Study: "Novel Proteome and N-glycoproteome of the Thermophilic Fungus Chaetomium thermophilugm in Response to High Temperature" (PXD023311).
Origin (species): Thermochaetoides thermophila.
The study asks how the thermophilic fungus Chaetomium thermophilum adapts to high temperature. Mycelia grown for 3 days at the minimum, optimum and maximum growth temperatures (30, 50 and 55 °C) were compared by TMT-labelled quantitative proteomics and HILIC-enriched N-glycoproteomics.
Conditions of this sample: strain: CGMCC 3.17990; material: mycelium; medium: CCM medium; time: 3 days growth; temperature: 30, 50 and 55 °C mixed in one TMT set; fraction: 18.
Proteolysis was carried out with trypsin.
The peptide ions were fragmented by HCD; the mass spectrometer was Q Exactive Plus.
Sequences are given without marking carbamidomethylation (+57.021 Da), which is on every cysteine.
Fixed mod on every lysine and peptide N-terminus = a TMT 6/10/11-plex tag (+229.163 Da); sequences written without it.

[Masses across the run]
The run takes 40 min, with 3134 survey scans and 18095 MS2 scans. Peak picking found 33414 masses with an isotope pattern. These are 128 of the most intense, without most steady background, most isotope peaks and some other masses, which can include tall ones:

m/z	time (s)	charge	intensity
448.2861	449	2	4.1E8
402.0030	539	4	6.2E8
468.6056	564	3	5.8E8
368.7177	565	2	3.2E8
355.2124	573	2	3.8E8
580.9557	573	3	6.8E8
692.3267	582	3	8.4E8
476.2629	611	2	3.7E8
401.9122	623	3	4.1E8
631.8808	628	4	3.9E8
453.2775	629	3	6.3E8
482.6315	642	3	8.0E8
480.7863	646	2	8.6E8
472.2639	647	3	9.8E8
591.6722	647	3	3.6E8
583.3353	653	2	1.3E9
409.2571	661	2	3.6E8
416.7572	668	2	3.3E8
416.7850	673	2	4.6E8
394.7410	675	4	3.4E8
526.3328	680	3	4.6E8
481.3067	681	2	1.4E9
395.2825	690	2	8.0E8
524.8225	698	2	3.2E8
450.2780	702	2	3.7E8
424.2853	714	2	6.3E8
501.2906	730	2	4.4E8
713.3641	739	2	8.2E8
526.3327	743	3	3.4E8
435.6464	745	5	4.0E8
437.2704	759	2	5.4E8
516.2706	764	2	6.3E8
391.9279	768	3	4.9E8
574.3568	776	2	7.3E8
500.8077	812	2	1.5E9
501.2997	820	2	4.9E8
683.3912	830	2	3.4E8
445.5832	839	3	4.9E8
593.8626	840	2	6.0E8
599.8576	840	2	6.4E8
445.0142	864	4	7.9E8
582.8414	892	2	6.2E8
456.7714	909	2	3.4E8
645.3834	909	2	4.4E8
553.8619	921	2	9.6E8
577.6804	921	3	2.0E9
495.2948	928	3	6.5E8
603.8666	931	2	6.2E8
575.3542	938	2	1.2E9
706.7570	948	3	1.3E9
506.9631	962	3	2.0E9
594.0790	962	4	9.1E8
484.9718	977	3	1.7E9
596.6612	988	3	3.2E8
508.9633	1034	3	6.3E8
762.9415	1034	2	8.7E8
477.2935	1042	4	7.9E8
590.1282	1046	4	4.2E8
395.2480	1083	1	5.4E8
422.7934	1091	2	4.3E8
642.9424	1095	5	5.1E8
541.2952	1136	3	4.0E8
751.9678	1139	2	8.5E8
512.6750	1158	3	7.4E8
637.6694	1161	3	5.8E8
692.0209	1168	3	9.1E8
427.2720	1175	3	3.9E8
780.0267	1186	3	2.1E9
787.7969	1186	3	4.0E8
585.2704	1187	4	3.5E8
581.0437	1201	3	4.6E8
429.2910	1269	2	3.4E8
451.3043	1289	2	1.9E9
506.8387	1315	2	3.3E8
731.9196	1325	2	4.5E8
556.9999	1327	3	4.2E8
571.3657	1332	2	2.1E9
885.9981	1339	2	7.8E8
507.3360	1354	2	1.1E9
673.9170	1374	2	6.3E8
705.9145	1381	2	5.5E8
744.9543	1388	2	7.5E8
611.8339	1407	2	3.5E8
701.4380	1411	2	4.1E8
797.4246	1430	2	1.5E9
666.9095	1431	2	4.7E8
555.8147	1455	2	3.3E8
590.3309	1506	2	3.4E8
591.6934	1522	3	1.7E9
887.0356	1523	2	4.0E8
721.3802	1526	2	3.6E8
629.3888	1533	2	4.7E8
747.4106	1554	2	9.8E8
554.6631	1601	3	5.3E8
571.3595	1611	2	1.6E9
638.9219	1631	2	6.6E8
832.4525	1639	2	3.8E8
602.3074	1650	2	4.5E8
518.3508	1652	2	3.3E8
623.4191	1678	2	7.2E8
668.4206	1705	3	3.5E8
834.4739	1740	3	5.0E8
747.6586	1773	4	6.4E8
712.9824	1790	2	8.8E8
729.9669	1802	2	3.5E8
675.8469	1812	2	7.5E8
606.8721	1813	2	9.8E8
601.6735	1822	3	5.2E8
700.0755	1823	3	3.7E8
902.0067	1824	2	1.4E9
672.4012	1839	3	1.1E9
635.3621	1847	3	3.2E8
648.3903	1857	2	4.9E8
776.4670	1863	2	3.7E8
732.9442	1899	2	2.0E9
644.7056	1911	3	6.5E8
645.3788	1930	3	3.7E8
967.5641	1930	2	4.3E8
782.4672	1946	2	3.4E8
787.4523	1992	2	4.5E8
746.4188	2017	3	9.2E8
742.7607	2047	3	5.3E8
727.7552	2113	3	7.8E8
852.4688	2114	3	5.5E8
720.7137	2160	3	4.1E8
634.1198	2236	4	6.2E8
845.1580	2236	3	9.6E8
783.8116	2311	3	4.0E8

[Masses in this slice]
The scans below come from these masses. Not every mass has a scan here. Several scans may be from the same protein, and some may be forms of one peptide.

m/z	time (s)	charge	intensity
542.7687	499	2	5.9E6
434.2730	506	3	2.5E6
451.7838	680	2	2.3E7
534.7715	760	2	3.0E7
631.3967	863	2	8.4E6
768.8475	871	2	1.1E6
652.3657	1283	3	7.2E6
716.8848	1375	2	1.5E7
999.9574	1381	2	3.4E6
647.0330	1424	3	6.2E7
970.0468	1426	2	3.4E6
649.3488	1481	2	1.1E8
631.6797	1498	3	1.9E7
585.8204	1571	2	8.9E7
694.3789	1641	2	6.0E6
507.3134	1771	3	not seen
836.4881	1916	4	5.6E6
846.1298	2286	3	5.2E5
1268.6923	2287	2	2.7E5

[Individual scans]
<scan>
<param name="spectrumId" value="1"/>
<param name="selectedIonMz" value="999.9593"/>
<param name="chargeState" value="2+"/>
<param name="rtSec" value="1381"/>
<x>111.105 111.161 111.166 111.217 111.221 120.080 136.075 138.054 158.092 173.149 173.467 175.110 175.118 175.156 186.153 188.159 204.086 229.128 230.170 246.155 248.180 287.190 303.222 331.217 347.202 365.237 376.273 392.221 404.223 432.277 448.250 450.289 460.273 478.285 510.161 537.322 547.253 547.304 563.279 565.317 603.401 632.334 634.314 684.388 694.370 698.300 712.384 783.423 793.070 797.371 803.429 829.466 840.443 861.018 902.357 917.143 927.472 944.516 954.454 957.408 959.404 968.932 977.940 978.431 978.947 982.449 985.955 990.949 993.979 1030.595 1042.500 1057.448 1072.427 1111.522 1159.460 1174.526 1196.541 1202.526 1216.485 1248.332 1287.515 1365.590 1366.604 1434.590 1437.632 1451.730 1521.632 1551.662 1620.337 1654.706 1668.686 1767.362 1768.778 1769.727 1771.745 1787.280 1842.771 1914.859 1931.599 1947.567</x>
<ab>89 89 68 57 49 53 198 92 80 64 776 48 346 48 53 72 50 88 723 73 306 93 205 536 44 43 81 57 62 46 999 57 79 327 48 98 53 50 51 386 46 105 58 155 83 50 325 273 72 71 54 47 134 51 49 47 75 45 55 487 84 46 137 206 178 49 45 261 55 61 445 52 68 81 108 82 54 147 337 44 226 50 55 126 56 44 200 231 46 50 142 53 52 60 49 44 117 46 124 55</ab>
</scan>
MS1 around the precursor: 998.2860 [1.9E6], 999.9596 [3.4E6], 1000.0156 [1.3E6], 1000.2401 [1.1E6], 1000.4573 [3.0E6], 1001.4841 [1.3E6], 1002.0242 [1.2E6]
Putative peptide: TFSFAGSDCYADTTAR, 99%
Identified fragments:
  120.080 immonium F
  136.075 immonium Y
  158.092 y1-NH3+
  175.118 y1+
  229.128 y2-NH3+
  230.170 whole tag
  246.155 y2+
  303.222 a1+
  331.217 b1+
  347.202 y3+
  448.250 y4+
  450.289 a2+
  460.273 b2-H2O+
  478.285 b2+
  510.161 internal DCYA
  537.322 a3+
  547.304 b3-H2O+
  563.279 y5+
  565.317 b3+
  634.314 y6+
  684.388 a4+
  694.370 b4-H2O+
  712.384 b4+
  783.423 b5+
  797.371 y7+
  840.443 b6+
  927.472 b7+
  957.408 y8+
  990.949 parent-H2O++
  1042.500 b8+
  1072.427 y9+
  1159.460 y10+
  1202.526 b9+
  1216.485 y11+
  1287.515 y12+
  1365.590 b10+
  1366.604 b10+ M+1
  1434.590 y13+
  1521.632 y14+
  1551.662 b12+
  1668.686 y15+

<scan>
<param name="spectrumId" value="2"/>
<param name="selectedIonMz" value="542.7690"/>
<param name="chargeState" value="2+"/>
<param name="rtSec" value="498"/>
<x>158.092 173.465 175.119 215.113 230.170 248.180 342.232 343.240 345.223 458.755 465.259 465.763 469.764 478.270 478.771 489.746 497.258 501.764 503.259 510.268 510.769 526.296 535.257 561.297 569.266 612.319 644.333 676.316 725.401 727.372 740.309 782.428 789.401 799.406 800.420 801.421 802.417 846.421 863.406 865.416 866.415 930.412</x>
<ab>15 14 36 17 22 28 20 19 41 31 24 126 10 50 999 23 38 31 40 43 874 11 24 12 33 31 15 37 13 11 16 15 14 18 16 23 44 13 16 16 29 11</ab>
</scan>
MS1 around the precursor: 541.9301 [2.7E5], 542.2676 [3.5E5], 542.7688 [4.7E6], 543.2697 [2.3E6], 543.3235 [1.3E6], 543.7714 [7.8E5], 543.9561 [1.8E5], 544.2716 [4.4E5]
Putative peptide: M(+15.99)M(+15.99)SELGR, 90%
Identified fragments:
  158.092 y1-NH3+
  175.119 y1+
  215.113 y2-NH3+
  230.170 whole tag
  345.223 y3+
  510.769 parent-CH4SO++
  561.297 y5+
  644.333 y6-CH4SO+
  676.316 b4-CH4SO+
  740.309 b4+
  789.401 b5-CH4SO+
  846.421 b6-CH4SO+

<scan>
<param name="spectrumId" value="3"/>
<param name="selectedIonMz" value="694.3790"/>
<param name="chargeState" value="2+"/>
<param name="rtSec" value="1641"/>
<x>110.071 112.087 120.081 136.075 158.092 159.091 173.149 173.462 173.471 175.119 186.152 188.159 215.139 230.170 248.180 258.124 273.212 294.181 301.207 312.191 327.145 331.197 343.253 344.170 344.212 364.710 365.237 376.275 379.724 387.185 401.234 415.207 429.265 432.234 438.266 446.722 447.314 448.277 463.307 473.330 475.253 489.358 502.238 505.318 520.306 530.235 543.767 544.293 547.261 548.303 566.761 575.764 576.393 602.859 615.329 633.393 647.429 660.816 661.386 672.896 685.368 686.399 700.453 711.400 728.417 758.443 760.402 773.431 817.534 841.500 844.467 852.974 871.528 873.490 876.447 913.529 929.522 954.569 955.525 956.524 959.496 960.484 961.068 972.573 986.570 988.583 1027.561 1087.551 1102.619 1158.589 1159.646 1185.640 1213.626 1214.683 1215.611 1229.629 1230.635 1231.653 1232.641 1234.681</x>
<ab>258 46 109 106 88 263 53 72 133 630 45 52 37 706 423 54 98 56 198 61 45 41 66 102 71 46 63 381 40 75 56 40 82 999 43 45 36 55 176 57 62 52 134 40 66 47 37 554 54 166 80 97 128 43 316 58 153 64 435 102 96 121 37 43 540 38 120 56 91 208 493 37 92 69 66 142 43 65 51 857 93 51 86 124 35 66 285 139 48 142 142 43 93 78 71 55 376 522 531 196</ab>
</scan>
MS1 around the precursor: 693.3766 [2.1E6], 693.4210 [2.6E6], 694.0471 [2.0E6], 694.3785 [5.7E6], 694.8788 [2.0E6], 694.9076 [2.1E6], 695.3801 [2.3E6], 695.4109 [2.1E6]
Putative peptide: AQDAILDAWR, 99%
Identified fragments:
  112.087 immonium R-NH3
  158.092 y1-NH3+
  159.091 immonium W
  175.119 y1+
  230.170 whole tag
  258.124 internal AW
  273.212 a1+
  301.207 b1+
  344.170 y2-NH3+
  415.207 y3-NH3+
  429.265 b2+
  432.234 y3+
  530.235 y4-NH3+
  544.293 b3+
  547.261 y4+
  615.329 b4+
  685.368 parent-H2O++
  728.417 b5+
  773.431 y6+
  841.500 b6+
  844.467 y7+
  956.524 b7+
  959.496 y8+
  1027.561 b8+
  1087.551 y9+
Further peaks fit a co-eluting peptide: GNFLPITIER (2+, m/z 694.91): b2+ 401.234, b3+ 548.303, b4+ 661.386, b5+ 758.443, b6+ 871.528, b7+ 972.573, y8+ 988.583, y9+ 1102.619

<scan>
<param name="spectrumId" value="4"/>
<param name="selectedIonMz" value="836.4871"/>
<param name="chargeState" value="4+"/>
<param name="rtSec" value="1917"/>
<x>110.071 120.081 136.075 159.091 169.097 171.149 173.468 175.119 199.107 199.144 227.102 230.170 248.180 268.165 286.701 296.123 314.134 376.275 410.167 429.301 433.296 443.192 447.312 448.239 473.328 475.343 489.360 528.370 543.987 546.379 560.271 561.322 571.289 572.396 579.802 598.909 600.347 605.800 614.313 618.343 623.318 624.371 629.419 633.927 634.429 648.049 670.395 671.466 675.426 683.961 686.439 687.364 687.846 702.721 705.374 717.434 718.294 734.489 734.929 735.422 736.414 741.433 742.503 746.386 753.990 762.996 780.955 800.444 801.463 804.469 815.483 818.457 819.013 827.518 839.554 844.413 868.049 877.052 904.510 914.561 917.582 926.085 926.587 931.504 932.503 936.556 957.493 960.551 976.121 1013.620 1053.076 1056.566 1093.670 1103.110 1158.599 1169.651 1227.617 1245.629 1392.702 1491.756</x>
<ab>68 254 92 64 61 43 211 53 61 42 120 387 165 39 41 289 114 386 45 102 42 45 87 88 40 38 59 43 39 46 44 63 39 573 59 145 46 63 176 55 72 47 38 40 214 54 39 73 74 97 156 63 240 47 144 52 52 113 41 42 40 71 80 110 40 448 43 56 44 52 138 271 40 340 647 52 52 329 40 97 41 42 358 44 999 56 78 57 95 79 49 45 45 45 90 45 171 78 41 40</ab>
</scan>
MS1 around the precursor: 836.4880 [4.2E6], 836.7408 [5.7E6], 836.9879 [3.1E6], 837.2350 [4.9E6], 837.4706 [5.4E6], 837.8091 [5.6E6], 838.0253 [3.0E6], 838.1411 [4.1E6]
Putative peptide: W(+31.99)IGSINPESFVVVEGTVAKPAVPVK, 90%
Identified fragments:
  120.081 immonium F
  159.091 immonium W
  169.097 internal PA
  171.149 internal VV-CO
  199.107 internal PE-CO
  199.144 internal VV
  227.102 internal PE
  230.170 whole tag
  268.165 internal PAV
  286.701 y3++
  296.123 internal PES-H2O
  314.134 internal PES
  376.275 y1+
  429.301 internal AK
  448.239 b1+
  475.343 y2+
  528.370 internal VAK
  560.271 internal PESFV
  561.322 b2+
  572.396 y3+
  598.909 y7++
  618.343 b3+
  629.419 internal TVAK
  634.429 y8++
  671.466 y4+
  683.961 y9++
  687.364 b4-H2O+
  705.374 b4+
  734.489 y10++
  742.503 y5+
  753.990 y11-H2O++
  762.996 y11++
  800.444 b5-H2O+
  818.457 b5+
  819.013 y12-NH3++
  827.518 y12++
  839.554 y6+
  868.049 y13-H2O++
  877.052 y13++
  904.510 a6+
  917.582 y14-H2O++
  926.587 y14++
  932.503 b6+
  976.121 y15++
  1158.599 b8+
  1227.617 b9-H2O+
  1245.629 b9+
  1392.702 b10+
  1491.756 b11+

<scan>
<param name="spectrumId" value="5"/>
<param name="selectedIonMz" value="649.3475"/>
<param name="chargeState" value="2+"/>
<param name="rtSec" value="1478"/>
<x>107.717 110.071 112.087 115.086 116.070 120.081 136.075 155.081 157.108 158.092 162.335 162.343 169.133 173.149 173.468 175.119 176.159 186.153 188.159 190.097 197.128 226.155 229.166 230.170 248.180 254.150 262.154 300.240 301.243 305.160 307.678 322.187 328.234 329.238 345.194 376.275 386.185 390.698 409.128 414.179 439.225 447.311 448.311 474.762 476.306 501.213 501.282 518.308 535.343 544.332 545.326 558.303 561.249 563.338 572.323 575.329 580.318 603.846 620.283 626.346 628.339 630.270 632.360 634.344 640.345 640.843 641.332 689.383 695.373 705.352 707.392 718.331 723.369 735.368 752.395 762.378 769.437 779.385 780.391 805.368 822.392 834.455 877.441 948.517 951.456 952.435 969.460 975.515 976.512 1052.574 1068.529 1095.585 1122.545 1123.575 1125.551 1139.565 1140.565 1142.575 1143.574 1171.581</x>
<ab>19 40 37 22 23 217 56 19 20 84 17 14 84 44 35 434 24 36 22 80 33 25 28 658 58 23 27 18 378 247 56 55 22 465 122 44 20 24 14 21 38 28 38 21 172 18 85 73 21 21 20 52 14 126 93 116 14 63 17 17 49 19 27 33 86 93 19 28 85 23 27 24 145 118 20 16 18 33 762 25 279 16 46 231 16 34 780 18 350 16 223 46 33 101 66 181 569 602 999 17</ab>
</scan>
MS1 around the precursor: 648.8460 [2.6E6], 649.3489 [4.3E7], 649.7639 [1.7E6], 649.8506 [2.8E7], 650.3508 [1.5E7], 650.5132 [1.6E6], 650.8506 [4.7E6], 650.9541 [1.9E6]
Putative peptide: VFSCGPVFR, 99%
Identified fragments:
  112.087 immonium R-NH3
  120.081 immonium F
  155.081 internal GP
  157.108 y1-H2O+
  158.092 y1-NH3+
  169.133 internal PV-CO
  175.119 y1+
  197.128 internal PV
  230.170 whole tag
  254.150 internal GPV
  301.243 a1+
  305.160 y2-NH3+
  322.187 y2+
  329.238 b1+
  414.179 internal CGPV
  448.311 a2+
  476.306 b2+
  501.282 y4-NH3+
  518.308 y4+
  535.343 a3+
  545.326 b3-H2O+
  558.303 y5-NH3+
  563.338 b3+
  575.329 y5+
  640.345 parent-H2O++
  640.843 parent-H2O++ M+1
  695.373 a4+
  705.352 b4-H2O+
  718.331 y6-NH3+
  723.369 b4+
  752.395 a5+
  762.378 b5-H2O+
  780.391 b5+
  805.368 y7-NH3+
  822.392 y7+
  877.441 b6+
  948.517 a7+
  951.456 y8-H2O+
  952.435 y8-NH3+
  969.460 y8+
  976.512 b7+
  1095.585 a8+
  1123.575 b8+

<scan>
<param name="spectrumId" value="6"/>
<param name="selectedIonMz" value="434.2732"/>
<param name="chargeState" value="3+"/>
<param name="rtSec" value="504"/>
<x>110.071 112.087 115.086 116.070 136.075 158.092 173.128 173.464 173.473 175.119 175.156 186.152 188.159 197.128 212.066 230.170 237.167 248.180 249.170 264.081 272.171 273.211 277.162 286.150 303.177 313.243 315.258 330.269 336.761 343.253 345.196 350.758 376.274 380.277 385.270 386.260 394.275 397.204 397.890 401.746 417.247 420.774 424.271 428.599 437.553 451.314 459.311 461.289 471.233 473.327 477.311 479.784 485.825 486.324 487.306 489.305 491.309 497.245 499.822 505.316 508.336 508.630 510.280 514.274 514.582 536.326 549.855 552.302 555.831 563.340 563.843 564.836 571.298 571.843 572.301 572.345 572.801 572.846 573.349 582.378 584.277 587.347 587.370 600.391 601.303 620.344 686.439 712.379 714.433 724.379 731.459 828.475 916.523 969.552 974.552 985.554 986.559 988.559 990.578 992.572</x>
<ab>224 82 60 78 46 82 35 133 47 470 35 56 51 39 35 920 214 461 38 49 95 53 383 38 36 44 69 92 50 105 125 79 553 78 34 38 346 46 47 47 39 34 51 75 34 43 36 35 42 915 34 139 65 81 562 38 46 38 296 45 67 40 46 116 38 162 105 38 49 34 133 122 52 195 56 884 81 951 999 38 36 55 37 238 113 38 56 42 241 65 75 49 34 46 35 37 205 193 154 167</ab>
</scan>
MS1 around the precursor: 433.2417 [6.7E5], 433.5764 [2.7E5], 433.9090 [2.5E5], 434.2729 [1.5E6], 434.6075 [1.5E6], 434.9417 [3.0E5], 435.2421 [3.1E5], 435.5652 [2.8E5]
Putative peptide: IKSPNQR, 75%; else something unlisted, 25%
Identified fragments:
  112.087 immonium R-NH3
  158.092 y1-NH3+
  175.119 y1+
  230.170 whole tag
  286.150 y2-NH3+
  303.177 y2+
  315.258 a1+
  343.253 b1+
  350.758 b2++
  385.270 b3-H2O++
  394.275 b3++
  428.599 parent-NH3+++
  479.784 y6++
  491.309 b5-NH3++
  497.245 y4-NH3+
  499.822 b5++
  514.274 y4+
  584.277 y5-NH3+
  601.303 y5+

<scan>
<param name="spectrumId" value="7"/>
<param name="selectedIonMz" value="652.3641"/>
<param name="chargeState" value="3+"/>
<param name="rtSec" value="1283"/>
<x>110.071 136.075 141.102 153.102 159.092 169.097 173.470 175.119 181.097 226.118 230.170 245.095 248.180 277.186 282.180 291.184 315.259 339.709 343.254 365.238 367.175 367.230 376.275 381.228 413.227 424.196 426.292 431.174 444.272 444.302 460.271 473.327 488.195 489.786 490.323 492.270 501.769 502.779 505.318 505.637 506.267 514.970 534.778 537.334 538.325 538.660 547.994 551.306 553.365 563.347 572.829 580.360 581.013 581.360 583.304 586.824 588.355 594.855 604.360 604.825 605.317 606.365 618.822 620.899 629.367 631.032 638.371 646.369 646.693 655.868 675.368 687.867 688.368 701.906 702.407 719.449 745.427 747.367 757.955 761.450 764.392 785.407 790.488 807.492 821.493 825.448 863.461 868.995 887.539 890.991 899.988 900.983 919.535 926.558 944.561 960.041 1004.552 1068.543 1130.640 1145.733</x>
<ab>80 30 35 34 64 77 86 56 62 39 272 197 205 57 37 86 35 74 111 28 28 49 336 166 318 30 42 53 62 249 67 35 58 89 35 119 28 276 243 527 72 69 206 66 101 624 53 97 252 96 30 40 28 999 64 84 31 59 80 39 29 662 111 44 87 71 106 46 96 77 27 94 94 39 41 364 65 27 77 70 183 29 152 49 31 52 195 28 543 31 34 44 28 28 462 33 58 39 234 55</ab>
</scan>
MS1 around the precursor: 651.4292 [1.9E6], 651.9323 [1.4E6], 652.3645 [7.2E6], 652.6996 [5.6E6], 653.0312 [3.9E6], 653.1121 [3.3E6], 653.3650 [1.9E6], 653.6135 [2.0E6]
Putative peptide: LTHPM(+15.99)WGPALTEK, 99%
Identified fragments:
  110.071 immonium H
  141.102 internal PA-CO
  159.092 immonium W
  169.097 internal PA
  226.118 internal GPA
  230.170 whole tag
  245.095 internal PM(+15.99)
  282.180 b3-H2O++
  291.184 b3++
  315.259 a1+
  339.709 b4++
  343.254 b1+
  376.275 y1+
  413.227 b5++
  426.292 b2-H2O+
  431.174 internal PM(+15.99)W
  444.272 y6++
  444.302 b2+
  488.195 internal PM(+15.99)WG
  505.318 y2+
  506.267 b6++
  534.778 b7++
  553.365 a3+
  563.347 b3-H2O+
  581.360 b3+
  583.304 b8++
  588.355 y3-H2O+
  606.365 y3+
  618.822 b9++
  631.032 parent-CH4SO+++
  646.693 parent-NH3+++
  655.868 y10-CH4SO++
  675.368 b10++
  687.867 y10++
  688.368 y10++ M+1
  719.449 y4+
  761.450 b5-CH4SO+
  790.488 y5+
  825.448 b5+
  887.539 y6+
  926.558 y7-H2O+
  944.561 y7+
  1004.552 b7-CH4SO+
  1068.543 b7+
  1130.640 y8+

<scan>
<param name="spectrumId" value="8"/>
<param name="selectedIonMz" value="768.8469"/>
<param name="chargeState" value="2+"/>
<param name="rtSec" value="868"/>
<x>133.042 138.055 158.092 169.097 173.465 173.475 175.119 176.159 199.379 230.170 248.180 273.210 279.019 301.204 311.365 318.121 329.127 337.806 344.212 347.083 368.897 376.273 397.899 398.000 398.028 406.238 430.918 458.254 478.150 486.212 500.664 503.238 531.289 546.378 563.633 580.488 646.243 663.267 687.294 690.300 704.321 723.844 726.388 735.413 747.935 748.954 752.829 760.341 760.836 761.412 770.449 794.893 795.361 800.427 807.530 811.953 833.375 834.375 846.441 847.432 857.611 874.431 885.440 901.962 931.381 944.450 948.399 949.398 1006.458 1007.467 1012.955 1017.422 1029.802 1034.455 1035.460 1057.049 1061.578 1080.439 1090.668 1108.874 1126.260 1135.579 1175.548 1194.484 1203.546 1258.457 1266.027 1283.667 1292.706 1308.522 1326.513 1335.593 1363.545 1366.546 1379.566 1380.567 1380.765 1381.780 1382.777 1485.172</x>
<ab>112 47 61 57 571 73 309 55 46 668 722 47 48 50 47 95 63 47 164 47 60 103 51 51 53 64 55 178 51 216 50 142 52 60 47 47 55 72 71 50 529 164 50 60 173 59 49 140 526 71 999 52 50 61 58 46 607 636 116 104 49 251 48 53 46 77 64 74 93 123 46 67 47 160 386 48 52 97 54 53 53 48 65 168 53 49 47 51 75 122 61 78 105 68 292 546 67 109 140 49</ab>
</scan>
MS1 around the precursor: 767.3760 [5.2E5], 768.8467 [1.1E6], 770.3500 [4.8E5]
Putative peptide: unidentified

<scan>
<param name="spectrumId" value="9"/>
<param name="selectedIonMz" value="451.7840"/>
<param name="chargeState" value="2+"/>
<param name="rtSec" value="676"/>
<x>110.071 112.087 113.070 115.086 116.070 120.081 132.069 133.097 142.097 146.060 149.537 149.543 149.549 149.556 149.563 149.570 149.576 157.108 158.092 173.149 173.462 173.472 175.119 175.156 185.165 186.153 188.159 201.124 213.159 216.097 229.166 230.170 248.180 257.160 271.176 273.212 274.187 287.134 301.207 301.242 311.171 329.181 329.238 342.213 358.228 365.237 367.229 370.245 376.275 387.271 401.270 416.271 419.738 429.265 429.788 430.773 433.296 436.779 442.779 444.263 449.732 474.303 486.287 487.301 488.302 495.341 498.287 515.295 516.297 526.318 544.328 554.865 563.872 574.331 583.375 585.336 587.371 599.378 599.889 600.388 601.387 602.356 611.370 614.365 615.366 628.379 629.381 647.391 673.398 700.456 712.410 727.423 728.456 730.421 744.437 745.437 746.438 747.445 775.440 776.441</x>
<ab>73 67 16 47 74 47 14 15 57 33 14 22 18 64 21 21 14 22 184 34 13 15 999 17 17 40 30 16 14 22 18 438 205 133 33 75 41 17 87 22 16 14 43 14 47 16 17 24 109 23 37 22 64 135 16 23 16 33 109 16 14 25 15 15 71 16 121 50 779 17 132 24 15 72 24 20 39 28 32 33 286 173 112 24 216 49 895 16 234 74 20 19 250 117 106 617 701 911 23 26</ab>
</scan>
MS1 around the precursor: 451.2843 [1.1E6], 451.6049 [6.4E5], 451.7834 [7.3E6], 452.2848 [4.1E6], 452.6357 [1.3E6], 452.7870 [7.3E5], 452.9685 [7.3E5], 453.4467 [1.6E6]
Putative peptide: AGASLVR, 99%
Identified fragments:
  112.087 immonium R-NH3
  157.108 y1-H2O+
  158.092 y1-NH3+
  175.119 y1+
  185.165 internal LV-CO
  201.124 internal SL
  213.159 internal LV
  216.097 internal GAS
  230.170 whole tag
  257.160 y2-NH3+
  273.212 a1+
  274.187 y2+
  301.207 b1+
  329.181 internal GASL
  358.228 b2+
  370.245 y3-NH3+
  387.271 y3+
  401.270 a3+
  429.265 b3+
  442.779 parent-H2O++
  474.303 y4+
  488.302 a4+
  498.287 b4-H2O+
  516.297 b4+
  585.336 y6-NH3+
  601.387 a5+
  602.356 y6+
  611.370 b5-H2O+
  629.381 b5+
  700.456 a6+
  728.456 b6+

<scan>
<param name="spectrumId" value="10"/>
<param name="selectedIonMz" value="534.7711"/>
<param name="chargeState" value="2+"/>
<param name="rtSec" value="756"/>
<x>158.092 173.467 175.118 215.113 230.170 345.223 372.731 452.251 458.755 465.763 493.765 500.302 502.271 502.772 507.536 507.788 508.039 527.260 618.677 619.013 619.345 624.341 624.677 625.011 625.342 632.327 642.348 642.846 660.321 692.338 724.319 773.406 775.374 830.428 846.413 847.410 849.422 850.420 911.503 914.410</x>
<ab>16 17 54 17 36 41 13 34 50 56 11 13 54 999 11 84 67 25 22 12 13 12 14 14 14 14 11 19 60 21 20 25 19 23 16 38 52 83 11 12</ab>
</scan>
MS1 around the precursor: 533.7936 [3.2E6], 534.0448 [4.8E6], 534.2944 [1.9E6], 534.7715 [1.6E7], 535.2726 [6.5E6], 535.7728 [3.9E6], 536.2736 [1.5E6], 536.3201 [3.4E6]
Compared with scan 2, this peptide measures about 16.00 Da lighter. Recurring here: scan 2's y1+ and y3+. Shifted by that mass: that scan's b4+ to 724.319.
Putative peptide: M(+15.99)MSELGR, 85%; else something unlisted, 15%
Identified fragments:
  158.092 y1-NH3+
  175.118 y1+
  215.113 y2-NH3+
  230.170 whole tag
  345.223 y3+
  502.772 parent-CH4SO++
  660.321 b4-CH4SO+
  692.338 y6+
  724.319 b4+
  773.406 b5-CH4SO+
  830.428 b6-CH4SO+

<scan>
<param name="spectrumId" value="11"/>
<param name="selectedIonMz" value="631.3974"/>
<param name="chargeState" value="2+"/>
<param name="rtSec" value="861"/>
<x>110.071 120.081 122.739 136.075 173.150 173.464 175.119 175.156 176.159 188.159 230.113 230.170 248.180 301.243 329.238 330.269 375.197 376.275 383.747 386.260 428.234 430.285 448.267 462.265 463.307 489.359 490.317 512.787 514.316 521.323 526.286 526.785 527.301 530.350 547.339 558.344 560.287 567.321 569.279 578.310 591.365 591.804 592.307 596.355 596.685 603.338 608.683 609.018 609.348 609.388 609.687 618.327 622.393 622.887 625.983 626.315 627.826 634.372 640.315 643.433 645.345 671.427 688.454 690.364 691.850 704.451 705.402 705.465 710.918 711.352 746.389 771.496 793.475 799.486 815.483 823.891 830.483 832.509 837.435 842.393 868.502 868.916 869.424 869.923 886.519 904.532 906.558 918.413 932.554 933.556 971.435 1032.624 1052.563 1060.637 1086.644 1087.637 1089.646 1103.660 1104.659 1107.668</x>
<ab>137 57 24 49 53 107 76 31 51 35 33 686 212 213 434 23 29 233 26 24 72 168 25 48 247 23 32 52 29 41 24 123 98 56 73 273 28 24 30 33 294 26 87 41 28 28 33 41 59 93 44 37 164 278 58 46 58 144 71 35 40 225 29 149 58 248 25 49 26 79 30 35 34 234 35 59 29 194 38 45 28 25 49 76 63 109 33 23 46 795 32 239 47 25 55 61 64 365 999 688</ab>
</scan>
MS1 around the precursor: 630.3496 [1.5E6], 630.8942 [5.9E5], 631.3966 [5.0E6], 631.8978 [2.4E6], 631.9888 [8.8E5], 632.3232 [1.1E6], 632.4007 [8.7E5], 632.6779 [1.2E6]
Putative peptide: VTQLQSK, 99%
Identified fragments:
  230.170 whole tag
  301.243 a1+
  329.238 b1+
  376.275 y1+
  430.285 b2+
  463.307 y2+
  530.350 a3+
  558.344 b3+
  591.365 y3+
  622.393 parent-H2O++
  622.887 parent-NH3++
  643.433 a4+
  671.427 b4+
  704.451 y4+
  771.496 a5+
  799.486 b5+
  815.483 y5-NH3+
  832.509 y5+
  868.502 b6-H2O+
  886.519 b6+
  933.556 y6+

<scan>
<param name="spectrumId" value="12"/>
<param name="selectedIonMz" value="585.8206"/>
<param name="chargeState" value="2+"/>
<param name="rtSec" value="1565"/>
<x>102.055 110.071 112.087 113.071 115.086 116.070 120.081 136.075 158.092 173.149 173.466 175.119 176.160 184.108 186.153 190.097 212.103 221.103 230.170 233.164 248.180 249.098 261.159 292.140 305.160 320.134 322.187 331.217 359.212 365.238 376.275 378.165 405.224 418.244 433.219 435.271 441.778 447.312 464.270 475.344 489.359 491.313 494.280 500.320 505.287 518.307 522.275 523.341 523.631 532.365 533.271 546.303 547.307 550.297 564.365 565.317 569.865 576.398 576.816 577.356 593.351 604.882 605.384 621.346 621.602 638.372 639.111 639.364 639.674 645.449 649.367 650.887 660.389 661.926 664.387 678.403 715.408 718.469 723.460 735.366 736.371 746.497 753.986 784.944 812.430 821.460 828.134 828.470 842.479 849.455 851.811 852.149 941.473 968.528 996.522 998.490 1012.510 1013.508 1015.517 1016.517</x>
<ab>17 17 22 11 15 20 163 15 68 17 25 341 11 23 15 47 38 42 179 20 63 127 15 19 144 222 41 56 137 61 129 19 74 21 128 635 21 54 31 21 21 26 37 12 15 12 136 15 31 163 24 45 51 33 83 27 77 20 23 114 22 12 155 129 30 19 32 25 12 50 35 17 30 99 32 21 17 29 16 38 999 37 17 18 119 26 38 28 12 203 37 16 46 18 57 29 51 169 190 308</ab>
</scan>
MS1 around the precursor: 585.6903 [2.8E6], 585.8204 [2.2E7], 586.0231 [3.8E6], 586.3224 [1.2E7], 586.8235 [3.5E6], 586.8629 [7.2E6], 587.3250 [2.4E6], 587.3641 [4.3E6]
Putative peptide: EYVDIFR, 99%
Identified fragments:
  102.055 immonium E
  112.087 immonium R-NH3
  120.081 immonium F
  136.075 immonium Y
  158.092 y1-NH3+
  175.119 y1+
  230.170 whole tag
  233.164 internal IF-CO
  261.159 internal IF
  305.160 y2-NH3+
  322.187 y2+
  331.217 a1+
  359.212 b1+
  378.165 internal YVD
  418.244 y3-NH3+
  435.271 y3+
  494.280 a2+
  522.275 b2+
  533.271 y4-NH3+
  550.297 y4+
  576.816 parent-H2O++
  593.351 a3+
  621.346 b3+
  649.367 y5+
  736.371 b4+
  812.430 y6+
  821.460 a5+
  849.455 b5+
  968.528 a6+
  996.522 b6+

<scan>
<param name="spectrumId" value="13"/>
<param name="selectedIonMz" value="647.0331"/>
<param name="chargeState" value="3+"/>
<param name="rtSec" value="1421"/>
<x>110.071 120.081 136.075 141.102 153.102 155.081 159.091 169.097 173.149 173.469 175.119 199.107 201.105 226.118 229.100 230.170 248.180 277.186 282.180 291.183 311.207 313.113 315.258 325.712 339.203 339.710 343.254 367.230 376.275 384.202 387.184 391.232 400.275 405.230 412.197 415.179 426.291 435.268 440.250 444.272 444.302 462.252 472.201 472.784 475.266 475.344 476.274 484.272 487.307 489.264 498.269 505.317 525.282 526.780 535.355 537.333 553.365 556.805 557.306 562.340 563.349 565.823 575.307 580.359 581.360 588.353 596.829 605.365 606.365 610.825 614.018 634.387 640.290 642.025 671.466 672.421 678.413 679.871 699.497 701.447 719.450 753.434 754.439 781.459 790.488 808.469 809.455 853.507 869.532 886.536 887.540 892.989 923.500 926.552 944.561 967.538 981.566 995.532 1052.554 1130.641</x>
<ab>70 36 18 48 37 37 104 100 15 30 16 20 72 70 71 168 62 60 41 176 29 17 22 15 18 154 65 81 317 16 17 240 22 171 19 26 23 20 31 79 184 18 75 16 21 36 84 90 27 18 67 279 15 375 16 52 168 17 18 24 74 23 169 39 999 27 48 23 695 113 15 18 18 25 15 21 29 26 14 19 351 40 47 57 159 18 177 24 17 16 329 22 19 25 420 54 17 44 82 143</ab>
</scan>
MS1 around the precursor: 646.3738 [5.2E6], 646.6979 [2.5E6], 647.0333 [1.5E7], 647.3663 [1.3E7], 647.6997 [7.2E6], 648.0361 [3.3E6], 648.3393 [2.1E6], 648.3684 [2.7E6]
Compared with scan 7, this peptide measures about 15.99 Da lighter. The peaks in common include that scan's y2+, y3+, y4+, y5+, y6+, y6++, y7+ and y8+. Moved by the same mass, divided by the ion's charge: scan 7's b5+ to 809.455, b5++ to 405.230, b6++ to 498.269, b7+ to 1052.554, b7++ to 526.780.
Putative peptide: LTHPMWGPALTEK, 99%
Identified fragments:
  110.071 immonium H
  141.102 internal PA-CO
  155.081 internal GP
  159.091 immonium W
  169.097 internal PA
  201.105 internal PM-CO
  226.118 internal GPA
  229.100 internal PM
  230.170 whole tag
  282.180 b3-H2O++
  291.183 b3++
  315.258 a1+
  339.203 internal GPAL
  339.710 b4++
  343.254 b1+
  376.275 y1+
  405.230 b5++
  412.197 internal WGPA
  415.179 internal PMW
  426.291 b2-H2O+
  435.268 y6-H2O++
  444.272 y6++
  444.302 b2+
  472.201 internal PMWG
  472.784 y7++
  487.307 y2-H2O+
  489.264 b6-H2O++
  498.269 b6++
  505.317 y2+
  526.780 b7++
  553.365 a3+
  557.306 y8-NH3++
  563.349 b3-H2O+
  565.823 y8++
  575.307 b8++
  581.360 b3+
  588.353 y3-H2O+
  606.365 y3+
  610.825 b9++
  640.290 internal PMWGPA
  678.413 b4+
  679.871 y10++
  719.450 y4+
  781.459 a5+
  790.488 y5+
  809.455 b5+
  869.532 y6-H2O+
  887.540 y6+
  926.552 y7-H2O+
  944.561 y7+
  967.538 a6+
  995.532 b6+
  1052.554 b7+
  1130.641 y8+

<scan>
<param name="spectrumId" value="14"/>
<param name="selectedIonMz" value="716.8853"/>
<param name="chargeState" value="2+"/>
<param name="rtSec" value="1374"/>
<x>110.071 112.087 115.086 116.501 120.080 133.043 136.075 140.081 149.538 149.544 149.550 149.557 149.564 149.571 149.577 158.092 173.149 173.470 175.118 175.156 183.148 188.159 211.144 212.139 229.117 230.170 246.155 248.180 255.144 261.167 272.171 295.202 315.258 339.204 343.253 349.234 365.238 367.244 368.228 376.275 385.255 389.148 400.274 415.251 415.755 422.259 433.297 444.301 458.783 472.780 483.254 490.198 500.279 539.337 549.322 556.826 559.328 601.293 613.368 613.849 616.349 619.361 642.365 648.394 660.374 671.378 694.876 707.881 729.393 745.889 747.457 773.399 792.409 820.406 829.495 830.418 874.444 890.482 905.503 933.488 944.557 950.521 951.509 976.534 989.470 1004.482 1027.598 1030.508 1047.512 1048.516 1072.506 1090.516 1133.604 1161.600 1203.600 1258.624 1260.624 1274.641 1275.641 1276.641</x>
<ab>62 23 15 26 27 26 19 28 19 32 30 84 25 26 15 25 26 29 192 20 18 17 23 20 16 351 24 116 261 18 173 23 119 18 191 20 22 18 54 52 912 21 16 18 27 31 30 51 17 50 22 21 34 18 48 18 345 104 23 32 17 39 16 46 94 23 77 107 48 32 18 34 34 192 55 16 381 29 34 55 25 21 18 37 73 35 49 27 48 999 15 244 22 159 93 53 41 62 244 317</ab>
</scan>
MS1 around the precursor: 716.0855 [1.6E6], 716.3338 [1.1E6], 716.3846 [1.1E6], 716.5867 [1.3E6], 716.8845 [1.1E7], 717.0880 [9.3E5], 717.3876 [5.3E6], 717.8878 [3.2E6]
Putative peptide: LTDTCIDLPR, 99%
Identified fragments:
  112.087 immonium R-NH3
  133.043 immonium C(cam)
  158.092 y1-NH3+
  175.118 y1+
  183.148 internal LP-CO
  211.144 internal LP
  229.117 internal ID
  230.170 whole tag
  255.144 y2-NH3+
  272.171 y2+
  315.258 a1+
  343.253 b1+
  367.244 y3-H2O+
  368.228 y3-NH3+
  385.255 y3+
  389.148 internal CID
  444.301 b2+
  483.254 y4-NH3+
  490.198 internal DTCI
  500.279 y4+
  559.328 b3+
  613.368 y5+
  642.365 b4-H2O+
  660.374 b4+
  707.881 parent-H2O++
  773.399 y6+
  792.409 a5+
  820.406 b5+
  874.444 y7+
  933.488 b6+
  989.470 y8+
  1030.508 b7-H2O+
  1048.516 b7+
  1072.506 y9-H2O+
  1090.516 y9+
  1133.604 a8+
  1161.600 b8+

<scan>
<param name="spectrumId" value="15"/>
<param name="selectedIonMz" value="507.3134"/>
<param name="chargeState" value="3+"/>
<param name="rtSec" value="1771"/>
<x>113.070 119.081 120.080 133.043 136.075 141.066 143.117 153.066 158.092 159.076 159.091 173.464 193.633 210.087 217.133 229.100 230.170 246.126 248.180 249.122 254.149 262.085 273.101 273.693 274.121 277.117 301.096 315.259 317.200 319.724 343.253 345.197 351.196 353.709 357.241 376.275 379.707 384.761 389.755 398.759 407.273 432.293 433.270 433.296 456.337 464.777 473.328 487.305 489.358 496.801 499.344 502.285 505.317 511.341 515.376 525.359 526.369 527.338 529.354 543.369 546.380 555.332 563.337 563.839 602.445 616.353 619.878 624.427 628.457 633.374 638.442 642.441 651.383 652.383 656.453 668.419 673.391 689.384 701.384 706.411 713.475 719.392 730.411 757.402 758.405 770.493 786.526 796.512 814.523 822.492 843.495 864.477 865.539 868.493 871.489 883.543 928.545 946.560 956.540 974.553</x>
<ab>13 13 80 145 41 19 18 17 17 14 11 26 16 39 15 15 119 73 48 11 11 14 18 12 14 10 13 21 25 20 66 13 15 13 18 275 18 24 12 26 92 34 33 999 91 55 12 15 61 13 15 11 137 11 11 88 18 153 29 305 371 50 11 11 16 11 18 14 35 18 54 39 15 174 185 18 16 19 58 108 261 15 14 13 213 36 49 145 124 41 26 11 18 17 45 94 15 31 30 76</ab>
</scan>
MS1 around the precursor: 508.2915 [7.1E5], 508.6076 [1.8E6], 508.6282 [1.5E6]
Putative peptide: LLSLGTCLGK, 99%
Identified fragments:
  133.043 immonium C(cam)
  141.066 internal GT-H2O
  159.076 internal GT
  230.170 whole tag
  246.126 internal CL-CO
  262.085 internal TC
  273.693 y3++
  274.121 internal CL
  315.259 a1+
  343.253 b1+
  345.197 y4-NH3++
  353.709 y4++
  376.275 y1+
  433.296 y2+
  456.337 b2+
  515.376 a3+
  525.359 b3-H2O+
  529.354 y3-NH3+
  543.369 b3+
  546.380 y3+
  628.457 a4+
  638.442 b4-H2O+
  656.453 b4+
  689.384 y4-NH3+
  706.411 y4+
  713.475 b5+
  786.526 a6+
  796.512 b6-H2O+
  814.523 b6+
  864.477 y6+
  946.560 a7+
  956.540 b7-H2O+
  974.553 b7+

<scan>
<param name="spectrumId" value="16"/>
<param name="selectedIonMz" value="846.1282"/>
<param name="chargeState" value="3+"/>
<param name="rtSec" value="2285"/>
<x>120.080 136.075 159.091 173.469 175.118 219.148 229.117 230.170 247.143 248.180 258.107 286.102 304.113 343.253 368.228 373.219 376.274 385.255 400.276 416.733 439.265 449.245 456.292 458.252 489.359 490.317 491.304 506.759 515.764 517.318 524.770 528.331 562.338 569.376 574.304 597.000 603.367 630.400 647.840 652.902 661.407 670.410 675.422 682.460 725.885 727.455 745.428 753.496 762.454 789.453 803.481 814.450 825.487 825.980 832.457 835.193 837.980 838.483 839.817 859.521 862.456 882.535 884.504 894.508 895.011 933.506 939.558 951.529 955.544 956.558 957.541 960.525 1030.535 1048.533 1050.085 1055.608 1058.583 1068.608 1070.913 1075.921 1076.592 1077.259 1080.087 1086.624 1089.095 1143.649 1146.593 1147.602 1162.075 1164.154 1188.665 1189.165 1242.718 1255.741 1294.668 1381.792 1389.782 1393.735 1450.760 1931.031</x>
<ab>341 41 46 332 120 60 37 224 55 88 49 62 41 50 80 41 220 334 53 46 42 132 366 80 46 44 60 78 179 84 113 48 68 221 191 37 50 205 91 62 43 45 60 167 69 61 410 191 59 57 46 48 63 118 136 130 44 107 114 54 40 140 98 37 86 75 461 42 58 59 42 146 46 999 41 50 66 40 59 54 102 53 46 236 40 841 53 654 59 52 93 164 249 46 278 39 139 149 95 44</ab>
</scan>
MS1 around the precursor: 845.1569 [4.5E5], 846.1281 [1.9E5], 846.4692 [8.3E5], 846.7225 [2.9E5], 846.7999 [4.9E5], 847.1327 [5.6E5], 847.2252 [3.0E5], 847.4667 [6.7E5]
Putative peptide: LSSIDSTDVFVGFGEALLAPLR, 99%
Identified fragments:
  120.080 immonium F
  175.118 y1+
  219.148 internal VF-CO
  229.117 internal ID
  230.170 whole tag
  247.143 internal VF
  258.107 internal GEA
  286.102 internal DST-H2O
  304.113 internal DST
  343.253 b1+
  368.228 y3-NH3+
  385.255 y3+
  439.265 y4-NH3+
  456.292 y4+
  517.318 b3+
  569.376 y5+
  630.400 b4+
  682.460 y6+
  745.428 b5+
  753.496 y7+
  814.450 b6-H2O+
  832.457 b6+
  882.535 y8+
  933.506 b7+
  939.558 y9+
  1048.533 b8+
  1068.608 y10-H2O+
  1086.624 y10+
  1143.649 y11+
  1147.602 b9+
  1242.718 y12+
  1294.668 b10+
  1389.782 y13+
  1393.735 b11+
  1450.760 b12+

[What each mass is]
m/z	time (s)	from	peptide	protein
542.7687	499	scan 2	M(+15.99)M(+15.99)SELGR	N-acetyltransferase-like protein (G0S7A1)
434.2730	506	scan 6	IKSPNQR (uncertain)	Amino-acid acetyltransferase, mitochondrial (G0S5H4), if the peptide is right
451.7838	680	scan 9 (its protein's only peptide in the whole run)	AGASLVR	Uncharacterized protein (G0S9T7) (rests on one peptide)
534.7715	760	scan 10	M(+15.99)MSELGR	N-acetyltransferase-like protein (G0S7A1)
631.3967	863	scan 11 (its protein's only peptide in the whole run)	VTQLQSK	Phosphomevalonate kinase (G0S485) (rests on one peptide)
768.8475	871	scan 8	no label	-
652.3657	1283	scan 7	LTHPM(+15.99)WGPALTEK	N-acetyltransferase-like protein (G0S7A1)
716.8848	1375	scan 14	LTDTCIDLPR	Amino-acid acetyltransferase, mitochondrial (G0S5H4)
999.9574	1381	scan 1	TFSFAGSDCYADTTAR	Uncharacterized protein (G0S589)
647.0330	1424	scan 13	LTHPMWGPALTEK	N-acetyltransferase-like protein (G0S7A1)
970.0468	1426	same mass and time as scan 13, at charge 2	LTHPMWGPALTEK	N-acetyltransferase-like protein (G0S7A1)
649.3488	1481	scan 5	VFSCGPVFR	Probable aspartate--tRNA ligase, cytoplasmic (G0S1S7)
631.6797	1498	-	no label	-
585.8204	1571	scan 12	EYVDIFR	Probable aspartate--tRNA ligase, cytoplasmic (G0S1S7)
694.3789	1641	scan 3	AQDAILDAWR	Uncharacterized protein (G0S589)
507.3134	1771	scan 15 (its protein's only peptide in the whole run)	LLSLGTCLGK	60S ribosome subunit biogenesis protein NIP7 (G0S435) (rests on one peptide)
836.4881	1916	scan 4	W(+31.99)IGSINPESFVVVEGTVAKPAVPVK	Probable aspartate--tRNA ligase, cytoplasmic (G0S1S7)
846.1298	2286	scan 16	LSSIDSTDVFVGFGEALLAPLR	Amino-acid acetyltransferase, mitochondrial (G0S5H4)
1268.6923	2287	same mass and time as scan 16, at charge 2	LSSIDSTDVFVGFGEALLAPLR	Amino-acid acetyltransferase, mitochondrial (G0S5H4)

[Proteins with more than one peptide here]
- Scans 1 and 3: 2 peptides of Uncharacterized protein (CTHT_0032660, G0S589, Chaetomium thermophilum). These scans cover residues 194-209 and 818-827 of its 866 residues.
- Scans 2, 7, 10 and 13: 2 peptides of N-acetyltransferase-like protein (CTHT_0036120, G0S7A1, Chaetomium thermophilum). These scans cover residues 62-74 and 156-162 of its 406 residues.
- Scans 4, 5 and 12: 3 peptides of Probable aspartate--tRNA ligase, cytoplasmic (CTHT_0014660, G0S1S7, Chaetomium thermophilum). These scans cover residues 173-197, 353-361 and 550-556 of its 598 residues.
- Scans 14 and 16: 2 peptides of Amino-acid acetyltransferase, mitochondrial (CTHT_0032970, G0S5H4, Chaetomium thermophilum). These scans cover residues 184-205 and 449-458 of its 621 residues. Scan 6 may belong here too.